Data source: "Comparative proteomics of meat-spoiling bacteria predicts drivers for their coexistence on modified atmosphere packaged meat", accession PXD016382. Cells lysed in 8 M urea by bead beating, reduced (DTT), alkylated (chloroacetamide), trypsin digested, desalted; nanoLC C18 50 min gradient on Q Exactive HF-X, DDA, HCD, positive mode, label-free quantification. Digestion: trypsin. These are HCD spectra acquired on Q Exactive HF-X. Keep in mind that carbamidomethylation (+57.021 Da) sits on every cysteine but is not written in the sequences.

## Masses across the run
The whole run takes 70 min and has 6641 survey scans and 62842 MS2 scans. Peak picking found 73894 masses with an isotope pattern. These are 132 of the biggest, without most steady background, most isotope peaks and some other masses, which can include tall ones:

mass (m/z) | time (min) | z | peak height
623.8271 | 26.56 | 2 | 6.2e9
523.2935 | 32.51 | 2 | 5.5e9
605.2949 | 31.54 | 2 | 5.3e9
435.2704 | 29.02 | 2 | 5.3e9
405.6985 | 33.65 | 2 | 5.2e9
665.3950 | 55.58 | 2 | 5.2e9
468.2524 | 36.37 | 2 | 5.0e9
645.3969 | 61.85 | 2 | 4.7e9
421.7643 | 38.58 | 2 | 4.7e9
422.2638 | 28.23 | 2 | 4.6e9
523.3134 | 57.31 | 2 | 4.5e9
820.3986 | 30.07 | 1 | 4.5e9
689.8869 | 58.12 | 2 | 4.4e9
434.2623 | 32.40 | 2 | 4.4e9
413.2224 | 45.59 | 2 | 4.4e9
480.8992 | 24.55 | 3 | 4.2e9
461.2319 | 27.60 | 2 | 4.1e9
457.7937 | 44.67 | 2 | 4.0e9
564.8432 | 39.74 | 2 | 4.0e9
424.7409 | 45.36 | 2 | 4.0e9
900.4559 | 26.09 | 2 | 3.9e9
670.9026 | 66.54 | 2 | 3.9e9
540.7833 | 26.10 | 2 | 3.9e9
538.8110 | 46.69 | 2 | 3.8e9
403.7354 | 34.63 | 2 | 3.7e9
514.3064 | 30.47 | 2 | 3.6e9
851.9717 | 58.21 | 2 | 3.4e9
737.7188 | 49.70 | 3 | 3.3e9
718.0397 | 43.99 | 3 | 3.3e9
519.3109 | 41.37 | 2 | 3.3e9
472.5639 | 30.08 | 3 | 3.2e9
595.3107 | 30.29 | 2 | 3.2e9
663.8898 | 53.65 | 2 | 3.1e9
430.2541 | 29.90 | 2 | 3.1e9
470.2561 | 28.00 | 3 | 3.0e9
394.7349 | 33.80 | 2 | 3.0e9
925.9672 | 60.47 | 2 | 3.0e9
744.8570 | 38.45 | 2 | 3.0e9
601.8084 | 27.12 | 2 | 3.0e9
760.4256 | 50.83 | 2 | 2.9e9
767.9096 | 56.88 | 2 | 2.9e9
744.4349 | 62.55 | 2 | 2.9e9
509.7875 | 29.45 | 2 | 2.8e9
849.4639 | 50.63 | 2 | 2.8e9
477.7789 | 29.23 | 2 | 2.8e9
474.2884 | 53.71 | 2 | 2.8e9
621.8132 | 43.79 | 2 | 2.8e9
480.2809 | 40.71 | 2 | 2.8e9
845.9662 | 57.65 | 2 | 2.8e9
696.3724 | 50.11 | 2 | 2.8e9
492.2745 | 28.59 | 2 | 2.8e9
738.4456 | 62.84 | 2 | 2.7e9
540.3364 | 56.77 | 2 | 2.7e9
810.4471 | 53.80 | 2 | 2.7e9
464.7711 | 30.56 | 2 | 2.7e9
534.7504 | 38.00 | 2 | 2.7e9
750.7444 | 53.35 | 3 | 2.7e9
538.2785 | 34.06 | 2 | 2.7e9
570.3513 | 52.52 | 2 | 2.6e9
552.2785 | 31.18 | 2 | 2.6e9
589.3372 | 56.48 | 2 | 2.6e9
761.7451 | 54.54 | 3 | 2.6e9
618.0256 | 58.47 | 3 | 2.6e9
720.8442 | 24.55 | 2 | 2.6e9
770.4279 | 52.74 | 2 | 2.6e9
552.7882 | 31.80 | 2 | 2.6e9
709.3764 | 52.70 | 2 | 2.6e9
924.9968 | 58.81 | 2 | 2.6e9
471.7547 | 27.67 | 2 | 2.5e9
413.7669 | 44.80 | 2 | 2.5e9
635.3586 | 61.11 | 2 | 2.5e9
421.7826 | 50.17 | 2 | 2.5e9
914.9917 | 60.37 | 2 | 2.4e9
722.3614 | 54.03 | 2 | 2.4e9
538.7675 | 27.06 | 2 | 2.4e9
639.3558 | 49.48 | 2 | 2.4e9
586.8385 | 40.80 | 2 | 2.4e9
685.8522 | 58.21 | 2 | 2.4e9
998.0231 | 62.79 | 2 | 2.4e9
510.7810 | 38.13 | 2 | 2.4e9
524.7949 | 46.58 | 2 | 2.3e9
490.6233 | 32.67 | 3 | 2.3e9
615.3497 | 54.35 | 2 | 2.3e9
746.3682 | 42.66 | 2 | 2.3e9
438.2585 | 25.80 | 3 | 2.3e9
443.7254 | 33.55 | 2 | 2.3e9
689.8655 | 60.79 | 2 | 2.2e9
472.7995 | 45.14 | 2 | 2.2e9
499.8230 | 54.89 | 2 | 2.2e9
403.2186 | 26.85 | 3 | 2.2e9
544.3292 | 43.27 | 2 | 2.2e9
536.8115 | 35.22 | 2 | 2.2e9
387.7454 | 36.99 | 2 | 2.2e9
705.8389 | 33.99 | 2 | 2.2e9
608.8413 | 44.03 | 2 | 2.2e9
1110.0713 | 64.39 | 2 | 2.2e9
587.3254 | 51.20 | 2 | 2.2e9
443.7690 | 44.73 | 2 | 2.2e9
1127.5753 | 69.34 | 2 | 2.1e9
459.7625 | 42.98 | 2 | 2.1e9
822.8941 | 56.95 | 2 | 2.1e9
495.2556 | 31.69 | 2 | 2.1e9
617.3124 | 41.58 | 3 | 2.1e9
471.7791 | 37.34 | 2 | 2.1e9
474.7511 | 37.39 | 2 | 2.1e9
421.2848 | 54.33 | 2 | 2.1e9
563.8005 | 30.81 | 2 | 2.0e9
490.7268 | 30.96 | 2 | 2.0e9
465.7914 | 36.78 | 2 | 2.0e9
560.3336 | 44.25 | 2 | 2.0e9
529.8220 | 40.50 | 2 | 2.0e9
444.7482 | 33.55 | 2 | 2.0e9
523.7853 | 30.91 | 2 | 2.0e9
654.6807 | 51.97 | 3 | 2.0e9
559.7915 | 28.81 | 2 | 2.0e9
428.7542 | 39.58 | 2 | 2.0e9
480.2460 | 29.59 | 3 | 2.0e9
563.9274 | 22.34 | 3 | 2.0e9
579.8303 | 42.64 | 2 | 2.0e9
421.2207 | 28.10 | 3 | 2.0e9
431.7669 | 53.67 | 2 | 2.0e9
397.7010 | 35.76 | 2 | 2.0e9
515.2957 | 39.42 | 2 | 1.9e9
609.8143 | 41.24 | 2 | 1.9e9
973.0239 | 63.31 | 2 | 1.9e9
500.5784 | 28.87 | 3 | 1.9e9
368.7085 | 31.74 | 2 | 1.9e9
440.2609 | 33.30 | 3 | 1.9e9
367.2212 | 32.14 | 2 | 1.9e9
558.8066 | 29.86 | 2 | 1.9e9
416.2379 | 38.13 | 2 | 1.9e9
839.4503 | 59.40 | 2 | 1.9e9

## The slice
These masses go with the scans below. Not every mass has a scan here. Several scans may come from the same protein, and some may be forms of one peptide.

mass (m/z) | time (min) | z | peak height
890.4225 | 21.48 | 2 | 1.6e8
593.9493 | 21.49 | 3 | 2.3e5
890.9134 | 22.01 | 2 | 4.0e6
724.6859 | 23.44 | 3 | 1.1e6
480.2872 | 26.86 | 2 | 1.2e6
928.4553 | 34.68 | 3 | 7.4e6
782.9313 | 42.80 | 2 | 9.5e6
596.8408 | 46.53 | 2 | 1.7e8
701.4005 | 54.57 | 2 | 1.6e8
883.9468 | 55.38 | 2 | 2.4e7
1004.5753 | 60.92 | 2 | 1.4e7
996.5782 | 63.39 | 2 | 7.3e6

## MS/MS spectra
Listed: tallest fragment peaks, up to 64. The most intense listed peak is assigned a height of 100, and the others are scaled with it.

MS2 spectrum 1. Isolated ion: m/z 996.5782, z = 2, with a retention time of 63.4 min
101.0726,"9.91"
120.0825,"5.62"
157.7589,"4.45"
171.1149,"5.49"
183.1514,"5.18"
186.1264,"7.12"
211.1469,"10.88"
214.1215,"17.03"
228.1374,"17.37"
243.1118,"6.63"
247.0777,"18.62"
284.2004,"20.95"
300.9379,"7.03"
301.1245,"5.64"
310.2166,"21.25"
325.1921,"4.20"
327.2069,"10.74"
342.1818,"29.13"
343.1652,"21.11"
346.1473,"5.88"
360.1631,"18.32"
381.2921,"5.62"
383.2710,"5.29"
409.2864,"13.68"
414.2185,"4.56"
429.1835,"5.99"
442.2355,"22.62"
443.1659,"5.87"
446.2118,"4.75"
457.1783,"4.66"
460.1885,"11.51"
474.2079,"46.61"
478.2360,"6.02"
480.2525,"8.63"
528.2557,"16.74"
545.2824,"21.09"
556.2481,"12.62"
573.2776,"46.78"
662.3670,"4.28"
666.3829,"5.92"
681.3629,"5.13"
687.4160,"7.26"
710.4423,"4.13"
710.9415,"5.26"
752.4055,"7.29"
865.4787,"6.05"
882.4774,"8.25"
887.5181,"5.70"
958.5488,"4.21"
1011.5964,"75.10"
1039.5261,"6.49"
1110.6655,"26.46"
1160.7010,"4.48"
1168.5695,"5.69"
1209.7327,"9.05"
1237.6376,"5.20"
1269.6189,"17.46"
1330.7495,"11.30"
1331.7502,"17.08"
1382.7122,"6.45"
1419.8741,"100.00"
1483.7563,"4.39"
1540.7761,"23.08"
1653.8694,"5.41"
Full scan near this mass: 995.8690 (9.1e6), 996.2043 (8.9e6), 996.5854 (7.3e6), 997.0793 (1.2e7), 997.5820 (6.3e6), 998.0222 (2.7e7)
Fragment ions:
m/z 687.4160: y6
m/z 1011.5964: y9
m/z 1110.6655: y10
m/z 1209.7327: y11
m/z 1419.8741: y13
m/z 710.4423: y13^2
m/z 247.0777: b2
m/z 360.1631: b3
m/z 474.2079: b4
m/z 573.2776: b5
m/z 457.1783: b4-17
m/z 556.2481: b5-17
m/z 446.2118: a4
m/z 545.2824: a5
m/z 183.1514: internal PL-28
m/z 186.1264: internal NV-28
m/z 211.1469: internal PL
m/z 214.1215: internal NV
m/z 228.1374: internal LN
m/z 310.2166: internal VPL
m/z 325.1921: internal VPQ
m/z 327.2069: internal LNV
m/z 342.1818: internal QVN
m/z 343.1652: internal DLN
m/z 409.2864: internal VPLV
m/z 442.2355: internal DLNV
m/z 681.3629: internal PQVNEL
m/z 101.0726: imm. Q
m/z 710.9415: y13^2 13C
Peptide matches: {"MDLNVPLVVPQVNELALK": "90%"}
From: Aspartate-semialdehyde dehydrogenase (asd, A0AAW9JXM8)

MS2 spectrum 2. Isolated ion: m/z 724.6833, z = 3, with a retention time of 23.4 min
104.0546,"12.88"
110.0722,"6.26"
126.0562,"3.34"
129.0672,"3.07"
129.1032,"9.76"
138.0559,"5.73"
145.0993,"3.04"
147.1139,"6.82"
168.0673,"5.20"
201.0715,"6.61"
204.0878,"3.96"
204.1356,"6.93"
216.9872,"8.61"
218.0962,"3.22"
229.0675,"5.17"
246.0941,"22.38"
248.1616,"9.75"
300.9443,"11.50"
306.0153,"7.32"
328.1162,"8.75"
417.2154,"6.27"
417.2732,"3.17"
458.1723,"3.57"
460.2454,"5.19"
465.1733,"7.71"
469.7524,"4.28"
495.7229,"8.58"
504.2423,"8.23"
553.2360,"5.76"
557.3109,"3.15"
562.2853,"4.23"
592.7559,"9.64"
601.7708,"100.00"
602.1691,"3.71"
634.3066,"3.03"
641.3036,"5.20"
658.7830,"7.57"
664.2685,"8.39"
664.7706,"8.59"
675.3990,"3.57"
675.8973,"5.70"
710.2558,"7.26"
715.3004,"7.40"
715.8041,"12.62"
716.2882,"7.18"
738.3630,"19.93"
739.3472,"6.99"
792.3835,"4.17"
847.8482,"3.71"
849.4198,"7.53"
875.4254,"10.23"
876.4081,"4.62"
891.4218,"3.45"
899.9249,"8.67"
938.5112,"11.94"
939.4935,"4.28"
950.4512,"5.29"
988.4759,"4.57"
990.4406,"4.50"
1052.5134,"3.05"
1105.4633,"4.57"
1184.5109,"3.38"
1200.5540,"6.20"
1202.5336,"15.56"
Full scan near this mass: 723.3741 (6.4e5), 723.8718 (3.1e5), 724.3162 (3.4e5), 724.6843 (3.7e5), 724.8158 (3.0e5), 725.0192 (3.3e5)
Fragment ions:
m/z 147.1139: y1
m/z 938.5112: y8
m/z 469.7524: y8^2
m/z 634.3066: y11^2
m/z 792.3835: y14^2
m/z 849.4198: y15^2
m/z 899.9249: y16^2
m/z 950.4512: y17^2
m/z 129.0672: b2
m/z 129.1032: y1-18
m/z 891.4218: y16-17^2
Peptide matches: {"AGGSTTNTNTNTNPTSNKTYK": "90%"}
From: Peptidoglycan hydrolase (RAK27_15350, A0AAW9KA68)

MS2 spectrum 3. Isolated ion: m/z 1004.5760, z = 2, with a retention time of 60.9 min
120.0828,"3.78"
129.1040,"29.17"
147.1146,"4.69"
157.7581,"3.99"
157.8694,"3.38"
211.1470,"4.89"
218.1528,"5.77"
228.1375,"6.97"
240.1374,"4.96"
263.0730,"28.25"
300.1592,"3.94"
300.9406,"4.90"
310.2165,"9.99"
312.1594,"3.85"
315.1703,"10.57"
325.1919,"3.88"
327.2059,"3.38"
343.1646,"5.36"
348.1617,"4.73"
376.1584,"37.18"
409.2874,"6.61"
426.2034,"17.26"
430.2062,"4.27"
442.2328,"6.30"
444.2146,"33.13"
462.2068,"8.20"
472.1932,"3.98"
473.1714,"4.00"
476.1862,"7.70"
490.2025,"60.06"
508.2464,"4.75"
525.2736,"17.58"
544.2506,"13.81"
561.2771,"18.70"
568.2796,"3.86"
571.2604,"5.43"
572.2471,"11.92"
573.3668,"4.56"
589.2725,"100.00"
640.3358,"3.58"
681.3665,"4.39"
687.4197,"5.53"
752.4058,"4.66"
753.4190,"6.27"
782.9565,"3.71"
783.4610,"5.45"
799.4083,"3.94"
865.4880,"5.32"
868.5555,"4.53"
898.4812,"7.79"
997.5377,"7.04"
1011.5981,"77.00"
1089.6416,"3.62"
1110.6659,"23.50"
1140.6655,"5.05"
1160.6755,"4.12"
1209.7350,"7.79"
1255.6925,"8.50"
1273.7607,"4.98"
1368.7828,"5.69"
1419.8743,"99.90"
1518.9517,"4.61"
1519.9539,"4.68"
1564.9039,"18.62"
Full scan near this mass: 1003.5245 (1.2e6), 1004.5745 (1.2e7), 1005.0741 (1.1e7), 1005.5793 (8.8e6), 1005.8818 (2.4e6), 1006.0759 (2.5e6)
Compared with scan 1, this peptide measures about 16.00 Da heavier. Recurring here: scan 1's y9, y10, y11 and y13. Moved by the same mass: that scan's b2 to 263.0730, b3 to 376.1584, b4 to 490.2025, b5 to 589.2725.
Fragment ions:
m/z 147.1146: y1
m/z 573.3668: y5
m/z 1011.5981: y9
m/z 1110.6659: y10
m/z 1209.7350: y11
m/z 1419.8743: y13
m/z 1518.9517: y14
m/z 263.0730: b2
m/z 376.1584: b3
m/z 490.2025: b4
m/z 589.2725: b5
m/z 799.4083: b7
m/z 898.4812: b8
m/z 129.1040: y1-18
m/z 312.1594: b3-64
m/z 426.2034: b4-64
m/z 472.1932: b4-18
m/z 473.1714: b4-17
m/z 525.2736: b5-64
m/z 571.2604: b5-18
m/z 572.2471: b5-17
m/z 348.1617: a3
m/z 462.2068: a4
m/z 561.2771: a5
m/z 211.1470: internal PL
m/z 228.1375: internal LN
m/z 310.2165: internal VPL
m/z 325.1919: internal VPQ
m/z 327.2059: internal LNV
m/z 343.1646: internal DLN
m/z 409.2874: internal VPLV
m/z 442.2328: internal DLNV
m/z 568.2796: internal PQVNE
m/z 681.3665: internal PQVNEL
m/z 1519.9539: y14 13C
Peptide matches: {"M(+15.99)DLNVPLVVPQVNELALK": "99%"}
From: Aspartate-semialdehyde dehydrogenase (asd, A0AAW9JXM8)
Probably co-isolated: GEKEPVIDEPLIDILEAK, charge 2, m/z 1004.56; its peaks: y2 218.1528, b3 315.1703, b4 444.2146, b6 640.3358, b7 753.4190, y10 1140.6655, y11 1255.6925, y12 1368.7828, y14 1564.9039

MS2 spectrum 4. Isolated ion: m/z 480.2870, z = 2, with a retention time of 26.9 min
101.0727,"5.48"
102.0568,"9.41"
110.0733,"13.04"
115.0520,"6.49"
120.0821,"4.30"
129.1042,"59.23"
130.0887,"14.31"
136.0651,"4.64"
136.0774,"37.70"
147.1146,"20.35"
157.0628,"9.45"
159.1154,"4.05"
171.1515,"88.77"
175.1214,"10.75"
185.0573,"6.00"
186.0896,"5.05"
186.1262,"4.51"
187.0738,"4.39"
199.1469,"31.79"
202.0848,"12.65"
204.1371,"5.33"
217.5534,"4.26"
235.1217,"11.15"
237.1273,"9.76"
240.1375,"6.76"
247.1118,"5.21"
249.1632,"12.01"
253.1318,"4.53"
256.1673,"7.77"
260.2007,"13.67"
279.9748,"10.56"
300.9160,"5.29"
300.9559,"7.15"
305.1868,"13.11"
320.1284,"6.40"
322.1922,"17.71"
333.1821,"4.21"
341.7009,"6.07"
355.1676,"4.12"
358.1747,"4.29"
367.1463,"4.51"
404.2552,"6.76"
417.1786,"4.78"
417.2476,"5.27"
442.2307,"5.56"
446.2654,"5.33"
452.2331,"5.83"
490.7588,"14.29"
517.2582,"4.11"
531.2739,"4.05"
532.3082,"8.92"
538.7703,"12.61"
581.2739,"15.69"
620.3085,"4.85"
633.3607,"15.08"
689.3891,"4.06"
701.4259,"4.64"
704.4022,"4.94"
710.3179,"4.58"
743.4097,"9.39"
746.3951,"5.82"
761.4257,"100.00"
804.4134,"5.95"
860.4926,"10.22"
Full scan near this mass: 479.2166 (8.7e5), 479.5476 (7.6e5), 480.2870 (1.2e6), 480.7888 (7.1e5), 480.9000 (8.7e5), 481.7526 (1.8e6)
Fragment ions:
m/z 147.1146: y1
m/z 305.1868: y3
m/z 404.2552: y4
m/z 532.3082: y6
m/z 633.3607: y7
m/z 704.4022: y8
m/z 761.4257: y9
m/z 860.4926: y10
m/z 199.1469: b2
m/z 256.1673: b3
m/z 129.1042: y1-18
m/z 130.0887: y1-17
m/z 743.4097: y9-18
m/z 171.1515: a2
Peptide matches: {"VVGATGAVGTK": "99%"}
From: Aspartate-semialdehyde dehydrogenase (asd, A0AAW9JXM8)

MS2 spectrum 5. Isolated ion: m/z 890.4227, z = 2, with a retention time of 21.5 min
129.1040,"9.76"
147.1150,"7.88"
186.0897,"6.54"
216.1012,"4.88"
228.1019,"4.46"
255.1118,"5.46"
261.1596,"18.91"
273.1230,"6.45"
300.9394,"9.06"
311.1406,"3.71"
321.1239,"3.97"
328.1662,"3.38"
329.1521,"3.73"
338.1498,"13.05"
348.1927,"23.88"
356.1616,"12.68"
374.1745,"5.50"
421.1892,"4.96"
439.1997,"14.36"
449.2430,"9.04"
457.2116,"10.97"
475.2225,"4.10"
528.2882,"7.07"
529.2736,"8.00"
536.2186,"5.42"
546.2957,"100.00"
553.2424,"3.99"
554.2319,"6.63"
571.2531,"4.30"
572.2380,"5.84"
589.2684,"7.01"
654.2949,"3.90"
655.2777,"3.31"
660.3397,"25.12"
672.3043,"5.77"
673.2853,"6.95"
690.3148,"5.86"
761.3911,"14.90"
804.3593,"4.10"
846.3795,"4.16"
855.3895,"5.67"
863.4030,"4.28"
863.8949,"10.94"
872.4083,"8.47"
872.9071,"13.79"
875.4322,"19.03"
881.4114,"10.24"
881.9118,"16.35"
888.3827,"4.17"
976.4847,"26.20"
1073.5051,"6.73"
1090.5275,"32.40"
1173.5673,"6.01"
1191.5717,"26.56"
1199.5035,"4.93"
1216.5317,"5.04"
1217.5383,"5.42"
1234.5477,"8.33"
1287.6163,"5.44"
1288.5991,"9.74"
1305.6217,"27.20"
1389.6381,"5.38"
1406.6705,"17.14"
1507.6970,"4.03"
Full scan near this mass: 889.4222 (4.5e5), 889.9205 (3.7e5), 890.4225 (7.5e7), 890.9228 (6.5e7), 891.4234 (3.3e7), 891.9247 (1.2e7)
Fragment ions:
m/z 147.1150: y1
m/z 261.1596: y2
m/z 348.1927: y3
m/z 449.2430: y4
m/z 546.2957: y5
m/z 660.3397: y6
m/z 761.3911: y7
m/z 875.4322: y8
m/z 976.4847: y9
m/z 1090.5275: y10
m/z 1191.5717: y11
m/z 1305.6217: y12
m/z 1406.6705: y13
m/z 186.0897: b3
m/z 273.1230: b4
m/z 374.1745: b5
m/z 475.2225: b6
m/z 589.2684: b7
m/z 690.3148: b8
m/z 804.3593: b9
m/z 1234.5477: b13
m/z 129.1040: y1-18
m/z 528.2882: y5-18
m/z 529.2736: y5-17
m/z 1073.5051: y10-17
m/z 1173.5673: y11-18
m/z 1287.6163: y12-18
m/z 1288.5991: y12-17
m/z 1389.6381: y13-17
m/z 255.1118: b4-18
m/z 356.1616: b5-18
m/z 457.2116: b6-18
m/z 571.2531: b7-18
m/z 572.2380: b7-17
m/z 672.3043: b8-18
m/z 673.2853: b8-17
m/z 888.3827: b10-17
m/z 1216.5317: b13-18
m/z 881.4114: precursor-18^2
m/z 881.9118: precursor-17^2
m/z 216.1012: internal TN
m/z 1217.5383: b13-18 13C
Peptide matches: {"AGGSTTNTNTNTNPTSNK": "99%"}
From: Peptidoglycan hydrolase (RAK27_15350, A0AAW9KA68)

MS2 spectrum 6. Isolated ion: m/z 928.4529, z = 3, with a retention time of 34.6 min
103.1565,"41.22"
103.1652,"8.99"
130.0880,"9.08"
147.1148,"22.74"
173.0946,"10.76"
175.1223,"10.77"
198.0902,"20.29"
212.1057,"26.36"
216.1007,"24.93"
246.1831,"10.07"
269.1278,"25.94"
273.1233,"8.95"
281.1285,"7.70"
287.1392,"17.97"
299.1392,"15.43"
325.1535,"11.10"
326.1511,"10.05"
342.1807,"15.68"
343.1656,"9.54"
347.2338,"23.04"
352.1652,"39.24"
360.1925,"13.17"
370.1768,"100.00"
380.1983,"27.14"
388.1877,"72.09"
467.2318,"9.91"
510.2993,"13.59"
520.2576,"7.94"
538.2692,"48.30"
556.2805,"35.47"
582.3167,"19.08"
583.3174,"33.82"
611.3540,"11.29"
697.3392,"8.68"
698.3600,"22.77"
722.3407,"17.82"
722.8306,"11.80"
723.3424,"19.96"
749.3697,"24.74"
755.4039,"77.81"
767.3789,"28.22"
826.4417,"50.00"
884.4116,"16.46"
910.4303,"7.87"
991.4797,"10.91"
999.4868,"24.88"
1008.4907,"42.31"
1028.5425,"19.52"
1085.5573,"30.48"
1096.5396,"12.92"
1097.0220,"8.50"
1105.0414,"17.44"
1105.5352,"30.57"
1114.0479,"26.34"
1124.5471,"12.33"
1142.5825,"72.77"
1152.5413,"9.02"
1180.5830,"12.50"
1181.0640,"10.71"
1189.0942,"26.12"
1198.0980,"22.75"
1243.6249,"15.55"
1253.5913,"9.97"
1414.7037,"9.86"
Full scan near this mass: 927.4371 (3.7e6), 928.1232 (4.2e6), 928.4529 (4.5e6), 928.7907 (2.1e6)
Fragment ions:
m/z 147.1148: y1
m/z 246.1831: y2
m/z 347.2338: y3
m/z 510.2993: y4
m/z 611.3540: y5
m/z 755.4039: y7
m/z 826.4417: y8
m/z 1028.5425: y10
m/z 1085.5573: y11
m/z 1142.5825: y12
m/z 1243.6249: y13
m/z 1414.7037: y15
m/z 1008.4907: y22^2
m/z 1114.0479: y24^2
m/z 1198.0980: y26^2
m/z 216.1007: b3
m/z 287.1392: b4
m/z 388.1877: b5
m/z 556.2805: b7
m/z 767.3789: b9
m/z 130.0880: y1-17
m/z 999.4868: y22-18^2
m/z 1105.0414: y24-18^2
m/z 1105.5352: y24-17^2
m/z 198.0902: b3-18
m/z 269.1278: b4-18
m/z 370.1768: b5-18
m/z 467.2318: b6-18
m/z 538.2692: b7-18
m/z 749.3697: b9-18
m/z 360.1925: a5
m/z 173.0946: internal TA
m/z 212.1057: internal PN
m/z 273.1233: internal TGN
m/z 380.1983: internal PAPN
Peptide matches: {"GGTATPAPNPGTGSTTGNTGGTTAGSTYTVK isolated at M+1": "99%"}
From: Peptidoglycan hydrolase (RAK27_15350, A0AAW9KA68)

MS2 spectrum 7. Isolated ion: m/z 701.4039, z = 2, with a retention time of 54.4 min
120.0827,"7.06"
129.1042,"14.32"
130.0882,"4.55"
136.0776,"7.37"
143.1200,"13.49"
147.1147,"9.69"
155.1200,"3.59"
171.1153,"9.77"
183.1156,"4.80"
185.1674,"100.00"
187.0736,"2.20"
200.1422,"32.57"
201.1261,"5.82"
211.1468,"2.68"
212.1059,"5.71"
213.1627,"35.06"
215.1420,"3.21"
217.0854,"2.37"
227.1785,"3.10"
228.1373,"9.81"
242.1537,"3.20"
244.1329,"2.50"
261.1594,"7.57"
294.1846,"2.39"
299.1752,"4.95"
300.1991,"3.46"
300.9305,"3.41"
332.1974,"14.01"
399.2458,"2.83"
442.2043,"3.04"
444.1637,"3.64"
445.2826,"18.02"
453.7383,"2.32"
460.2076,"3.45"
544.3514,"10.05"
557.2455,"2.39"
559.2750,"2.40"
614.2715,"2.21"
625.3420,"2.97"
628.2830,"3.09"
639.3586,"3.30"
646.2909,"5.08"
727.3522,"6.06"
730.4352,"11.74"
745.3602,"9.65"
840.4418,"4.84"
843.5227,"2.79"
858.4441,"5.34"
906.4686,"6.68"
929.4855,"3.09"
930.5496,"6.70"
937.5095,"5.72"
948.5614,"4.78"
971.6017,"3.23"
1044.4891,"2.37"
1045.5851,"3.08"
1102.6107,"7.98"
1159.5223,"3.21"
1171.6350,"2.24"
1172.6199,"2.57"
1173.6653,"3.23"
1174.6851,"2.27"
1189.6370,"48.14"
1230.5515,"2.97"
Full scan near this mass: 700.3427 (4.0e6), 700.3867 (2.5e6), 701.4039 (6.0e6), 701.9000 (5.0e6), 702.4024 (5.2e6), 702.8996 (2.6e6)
Fragment ions:
m/z 147.1147: y1
m/z 261.1594: y2
m/z 332.1974: y3
m/z 445.2826: y4
m/z 544.3514: y5
m/z 730.4352: y6
m/z 843.5227: y7
m/z 930.5496: y8
m/z 1045.5851: y9
m/z 1102.6107: y10
m/z 1189.6370: y11
m/z 213.1627: b2
m/z 300.1991: b3
m/z 559.2750: b6
m/z 858.4441: b8
m/z 129.1042: y1-18
m/z 130.0882: y1-17
m/z 244.1329: y2-17
m/z 1171.6350: y11-18
m/z 1172.6199: y11-17
m/z 840.4418: b8-18
m/z 185.1674: a2
m/z 183.1156: internal IS-18
m/z 201.1261: internal IS
m/z 299.1752: internal IAN
m/z 399.2458: internal LWV
Peptide matches: {"VISGDSLWVIANK": "99%"}
From: Peptidoglycan hydrolase (RAK27_15350, A0AAW9KA68)

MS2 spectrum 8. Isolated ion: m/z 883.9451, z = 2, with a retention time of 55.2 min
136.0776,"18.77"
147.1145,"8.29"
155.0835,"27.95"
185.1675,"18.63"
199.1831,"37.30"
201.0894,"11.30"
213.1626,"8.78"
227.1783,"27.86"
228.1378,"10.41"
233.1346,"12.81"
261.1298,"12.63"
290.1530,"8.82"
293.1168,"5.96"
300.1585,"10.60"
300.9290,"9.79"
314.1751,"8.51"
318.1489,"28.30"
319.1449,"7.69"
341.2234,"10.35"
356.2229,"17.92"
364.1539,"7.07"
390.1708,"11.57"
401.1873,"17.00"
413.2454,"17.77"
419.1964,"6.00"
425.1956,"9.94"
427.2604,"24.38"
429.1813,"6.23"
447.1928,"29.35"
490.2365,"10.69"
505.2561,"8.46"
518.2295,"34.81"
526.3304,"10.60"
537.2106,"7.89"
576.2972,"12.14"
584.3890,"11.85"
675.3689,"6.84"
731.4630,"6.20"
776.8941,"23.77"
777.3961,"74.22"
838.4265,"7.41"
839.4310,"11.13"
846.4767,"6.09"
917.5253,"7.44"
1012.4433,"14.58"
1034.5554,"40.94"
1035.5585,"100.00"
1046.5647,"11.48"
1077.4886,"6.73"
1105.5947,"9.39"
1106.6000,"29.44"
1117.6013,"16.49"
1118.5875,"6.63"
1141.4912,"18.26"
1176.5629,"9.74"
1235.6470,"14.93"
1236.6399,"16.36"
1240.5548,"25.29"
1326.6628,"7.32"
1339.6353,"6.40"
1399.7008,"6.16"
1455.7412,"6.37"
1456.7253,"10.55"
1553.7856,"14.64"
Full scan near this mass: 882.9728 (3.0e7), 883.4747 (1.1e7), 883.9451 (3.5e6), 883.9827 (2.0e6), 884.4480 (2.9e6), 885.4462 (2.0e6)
Fragment ions:
m/z 147.1145: y1
m/z 584.3890: y6
m/z 846.4767: y8
m/z 917.5253: y9
m/z 1046.5647: y10
m/z 1117.6013: y11
m/z 261.1298: b2
m/z 390.1708: b3
m/z 537.2106: b4
m/z 233.1346: a2
Peptide matches: {"M(+15.99)LEM(+15.99)LAEADFPIAGVK": "90%"}
From: Aspartate-semialdehyde dehydrogenase (asd, A0AAW9JXM8)
Probably co-isolated: LIEAVVETDEELMM(+15.99)K, charge 2, m/z 883.44; its peaks: b2 227.1783, b3 356.2229, y3 425.1956, b4 427.2604, b5 526.3304, y8 1012.4433, y9 1141.4912, y10 1240.5548, y11 1339.6353

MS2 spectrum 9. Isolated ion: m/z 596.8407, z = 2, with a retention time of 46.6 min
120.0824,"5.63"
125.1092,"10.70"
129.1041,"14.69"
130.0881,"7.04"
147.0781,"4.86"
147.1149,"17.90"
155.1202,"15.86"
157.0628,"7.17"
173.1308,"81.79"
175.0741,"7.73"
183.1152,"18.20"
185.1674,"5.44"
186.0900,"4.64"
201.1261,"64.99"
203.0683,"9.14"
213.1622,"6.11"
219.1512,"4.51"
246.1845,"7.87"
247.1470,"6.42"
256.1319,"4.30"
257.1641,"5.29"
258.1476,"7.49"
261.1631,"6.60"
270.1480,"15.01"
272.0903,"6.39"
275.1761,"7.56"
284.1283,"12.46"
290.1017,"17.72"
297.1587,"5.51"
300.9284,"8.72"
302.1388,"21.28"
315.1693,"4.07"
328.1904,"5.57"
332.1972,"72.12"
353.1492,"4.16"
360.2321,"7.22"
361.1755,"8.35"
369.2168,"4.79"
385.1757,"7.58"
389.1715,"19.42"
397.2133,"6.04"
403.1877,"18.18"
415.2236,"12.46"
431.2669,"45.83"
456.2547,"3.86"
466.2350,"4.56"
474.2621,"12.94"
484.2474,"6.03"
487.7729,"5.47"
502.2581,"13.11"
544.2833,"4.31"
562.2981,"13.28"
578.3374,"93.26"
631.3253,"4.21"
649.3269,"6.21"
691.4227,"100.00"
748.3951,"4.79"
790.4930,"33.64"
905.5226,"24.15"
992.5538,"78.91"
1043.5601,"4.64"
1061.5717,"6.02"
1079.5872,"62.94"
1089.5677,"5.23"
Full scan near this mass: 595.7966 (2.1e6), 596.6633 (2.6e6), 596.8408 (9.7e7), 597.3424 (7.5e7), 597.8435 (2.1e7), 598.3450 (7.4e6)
Fragment ions:
m/z 147.1149: y1
m/z 275.1761: y2
m/z 332.1972: y3
m/z 431.2669: y4
m/z 578.3374: y5
m/z 691.4227: y6
m/z 790.4930: y7
m/z 905.5226: y8
m/z 992.5538: y9
m/z 1079.5872: y10
m/z 201.1261: b2
m/z 403.1877: b4
m/z 502.2581: b5
m/z 129.1041: y1-18
m/z 130.0881: y1-17
m/z 257.1641: y2-18
m/z 258.1476: y2-17
m/z 315.1693: y3-17
m/z 487.7729: y9-18^2
m/z 1061.5717: y10-18
m/z 183.1152: b2-18
m/z 270.1480: b3-18
m/z 385.1757: b4-18
m/z 484.2474: b5-18
m/z 173.1308: a2
m/z 474.2621: a5
m/z 147.0781: internal SS-28
m/z 157.0628: internal SS-18
m/z 175.0741: internal SS
m/z 185.1674: internal VI-28
m/z 186.0900: internal GQ
m/z 203.0683: internal SD
m/z 213.1622: internal VI
m/z 219.1512: internal FV-28
m/z 247.1470: internal FV
m/z 261.1631: internal IF
m/z 272.0903: internal SSD-18
m/z 284.1283: internal SDV-18
m/z 290.1017: internal SSD
m/z 302.1388: internal SDV
m/z 328.1904: internal DVI
m/z 360.2321: internal VIF
m/z 389.1715: internal SSDV
m/z 415.2236: internal SDVI
m/z 120.0824: imm. F
Peptide matches: {"LSSDVIFVGQK": "99%"}
From: Peptidoglycan hydrolase (RAK27_15350, A0AAW9KA68)

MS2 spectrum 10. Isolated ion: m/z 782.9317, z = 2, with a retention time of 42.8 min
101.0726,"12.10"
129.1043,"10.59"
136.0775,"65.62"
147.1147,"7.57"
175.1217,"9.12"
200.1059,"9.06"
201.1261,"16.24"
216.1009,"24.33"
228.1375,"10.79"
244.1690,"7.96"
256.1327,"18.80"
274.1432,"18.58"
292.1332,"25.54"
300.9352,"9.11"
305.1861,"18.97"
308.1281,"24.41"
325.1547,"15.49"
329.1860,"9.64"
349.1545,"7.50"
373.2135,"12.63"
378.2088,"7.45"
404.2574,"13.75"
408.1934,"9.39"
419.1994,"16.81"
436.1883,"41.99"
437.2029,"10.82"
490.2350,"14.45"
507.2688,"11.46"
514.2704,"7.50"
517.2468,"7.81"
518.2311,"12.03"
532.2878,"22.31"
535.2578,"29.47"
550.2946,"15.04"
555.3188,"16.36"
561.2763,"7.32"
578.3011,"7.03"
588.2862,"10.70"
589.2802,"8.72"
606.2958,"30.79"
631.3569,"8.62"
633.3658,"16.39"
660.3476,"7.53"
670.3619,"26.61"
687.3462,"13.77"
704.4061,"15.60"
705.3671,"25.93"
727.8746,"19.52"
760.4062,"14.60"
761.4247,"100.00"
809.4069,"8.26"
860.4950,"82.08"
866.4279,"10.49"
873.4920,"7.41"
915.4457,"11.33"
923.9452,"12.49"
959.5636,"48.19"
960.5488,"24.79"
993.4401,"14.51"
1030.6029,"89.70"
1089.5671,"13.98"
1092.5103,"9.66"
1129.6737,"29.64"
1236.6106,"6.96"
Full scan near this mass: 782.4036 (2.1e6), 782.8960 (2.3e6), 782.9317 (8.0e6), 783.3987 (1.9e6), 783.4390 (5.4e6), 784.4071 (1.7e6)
Compared with scan 4, this peptide measures about 605.29 Da heavier. Shared peaks include that scan's y1, y3, y4, y7, y8, y9 and y10.
Fragment ions:
m/z 147.1147: y1
m/z 305.1861: y3
m/z 404.2574: y4
m/z 633.3658: y7
m/z 704.4061: y8
m/z 761.4247: y9
m/z 860.4950: y10
m/z 959.5636: y11
m/z 1030.6029: y12
m/z 1129.6737: y13
m/z 308.1281: b3
m/z 436.1883: b4
m/z 535.2578: b5
m/z 606.2958: b6
m/z 705.3671: b7
m/z 129.1043: y1-18
m/z 517.2468: b5-18
m/z 518.2311: b5-17
m/z 588.2862: b6-18
m/z 408.1934: a4
m/z 578.3011: a6
m/z 228.1375: internal QV
m/z 292.1332: internal YQ
m/z 329.1860: internal VGAT
m/z 349.1545: internal GYQ
m/z 101.0726: imm. Q
m/z 136.0775: imm. Y
Peptide matches: {"SGYQVAVVGATGAVGTK": "99%"}
From: Aspartate-semialdehyde dehydrogenase (asd, A0AAW9JXM8)

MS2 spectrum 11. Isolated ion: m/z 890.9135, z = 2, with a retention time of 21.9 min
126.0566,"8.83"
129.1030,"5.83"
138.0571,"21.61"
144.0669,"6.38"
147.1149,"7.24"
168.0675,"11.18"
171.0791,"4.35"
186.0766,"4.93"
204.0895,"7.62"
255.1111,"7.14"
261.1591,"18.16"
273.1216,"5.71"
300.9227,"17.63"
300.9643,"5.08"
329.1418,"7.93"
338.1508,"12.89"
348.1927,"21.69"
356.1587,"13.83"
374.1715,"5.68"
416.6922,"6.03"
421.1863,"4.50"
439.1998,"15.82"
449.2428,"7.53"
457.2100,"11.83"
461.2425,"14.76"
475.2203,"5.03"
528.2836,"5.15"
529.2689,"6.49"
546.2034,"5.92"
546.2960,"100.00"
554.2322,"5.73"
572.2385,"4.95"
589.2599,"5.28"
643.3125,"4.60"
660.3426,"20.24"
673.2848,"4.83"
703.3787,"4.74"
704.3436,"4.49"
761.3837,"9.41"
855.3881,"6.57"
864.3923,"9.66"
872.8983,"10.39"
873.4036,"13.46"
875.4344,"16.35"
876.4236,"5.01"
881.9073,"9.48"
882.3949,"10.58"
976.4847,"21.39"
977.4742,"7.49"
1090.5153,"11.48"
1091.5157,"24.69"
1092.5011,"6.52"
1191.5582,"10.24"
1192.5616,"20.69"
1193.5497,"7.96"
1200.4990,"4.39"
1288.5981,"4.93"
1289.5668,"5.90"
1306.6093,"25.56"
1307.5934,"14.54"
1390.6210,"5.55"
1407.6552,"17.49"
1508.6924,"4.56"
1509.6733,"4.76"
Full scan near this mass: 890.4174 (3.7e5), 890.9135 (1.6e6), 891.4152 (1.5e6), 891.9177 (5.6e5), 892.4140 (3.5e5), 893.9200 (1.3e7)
Against scan 5, the neutral mass is about 0.98 Da heavier. Shared peaks include scan 5's y2, y3, y4, y5, y6, y7, y8 and y9. Moved by the same mass: scan 5's y10 to 1091.5157, y11 to 1192.5616, y12 to 1306.6093, y13 to 1407.6552.
Fragment ions:
m/z 147.1149: y1
m/z 261.1591: y2
m/z 348.1927: y3
m/z 449.2428: y4
m/z 546.2960: y5
m/z 660.3426: y6
m/z 761.3837: y7
m/z 875.4344: y8
m/z 976.4847: y9
m/z 1091.5157: y10
m/z 1192.5616: y11
m/z 1306.6093: y12
m/z 1407.6552: y13
m/z 1508.6924: y14
m/z 855.3881: y17^2
m/z 273.1216: b4
m/z 374.1715: b5
m/z 475.2203: b6
m/z 589.2599: b7
m/z 129.1030: y1-18
m/z 528.2836: y5-18
m/z 529.2689: y5-17
m/z 643.3125: y6-17
m/z 1288.5981: y12-18
m/z 1289.5668: y12-17
m/z 1390.6210: y13-17
m/z 255.1111: b4-18
m/z 356.1587: b5-18
m/z 457.2100: b6-18
m/z 572.2385: b7-17
m/z 673.2848: b8-17
m/z 881.9073: precursor-18^2
m/z 882.3949: precursor-17^2
Peptide matches: {"AGGSTTNTN(+0.98)TNTNPTSNK": "85%", "AGGSTTNTNTN(+0.98)TNPTSNK": "10%"}
From: Peptidoglycan hydrolase (RAK27_15350, A0AAW9KA68)

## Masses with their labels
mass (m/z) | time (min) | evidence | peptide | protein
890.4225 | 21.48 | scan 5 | AGGSTTNTNTNTNPTSNK | Peptidoglycan hydrolase (A0AAW9KA68)
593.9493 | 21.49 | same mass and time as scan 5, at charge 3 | AGGSTTNTNTNTNPTSNK | Peptidoglycan hydrolase (A0AAW9KA68)
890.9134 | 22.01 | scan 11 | AGGSTTNTN(+0.98)TNTNPTSNK (site uncertain) | Peptidoglycan hydrolase (A0AAW9KA68)
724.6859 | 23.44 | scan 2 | AGGSTTNTNTNTNPTSNKTYK | Peptidoglycan hydrolase (A0AAW9KA68)
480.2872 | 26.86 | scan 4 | VVGATGAVGTK | asd
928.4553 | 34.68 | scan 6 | GGTATPAPNPGTGSTTGNTGGTTAGSTYTVK isolated at M+1 | Peptidoglycan hydrolase (A0AAW9KA68)
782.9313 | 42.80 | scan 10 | SGYQVAVVGATGAVGTK | asd
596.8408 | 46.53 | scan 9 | LSSDVIFVGQK | Peptidoglycan hydrolase (A0AAW9KA68)
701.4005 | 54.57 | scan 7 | VISGDSLWVIANK | Peptidoglycan hydrolase (A0AAW9KA68)
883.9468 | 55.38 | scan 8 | M(+15.99)LEM(+15.99)LAEADFPIAGVK | asd
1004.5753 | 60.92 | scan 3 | M(+15.99)DLNVPLVVPQVNELALK | asd
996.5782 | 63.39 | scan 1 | MDLNVPLVVPQVNELALK | asd

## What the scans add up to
- Scans 1, 3, 4, 8 and 10: 4 peptides of Aspartate-semialdehyde dehydrogenase (asd, A0AAW9JXM8). These scans cover residues 2-34 and 101-118 of its 349 residues.
- Scans 2, 5, 6, 7, 9 and 11: 5 peptides of Peptidoglycan hydrolase (RAK27_15350, A0AAW9KA68). These scans cover residues 677-707, 732-742 and 747-780 of its 809 residues.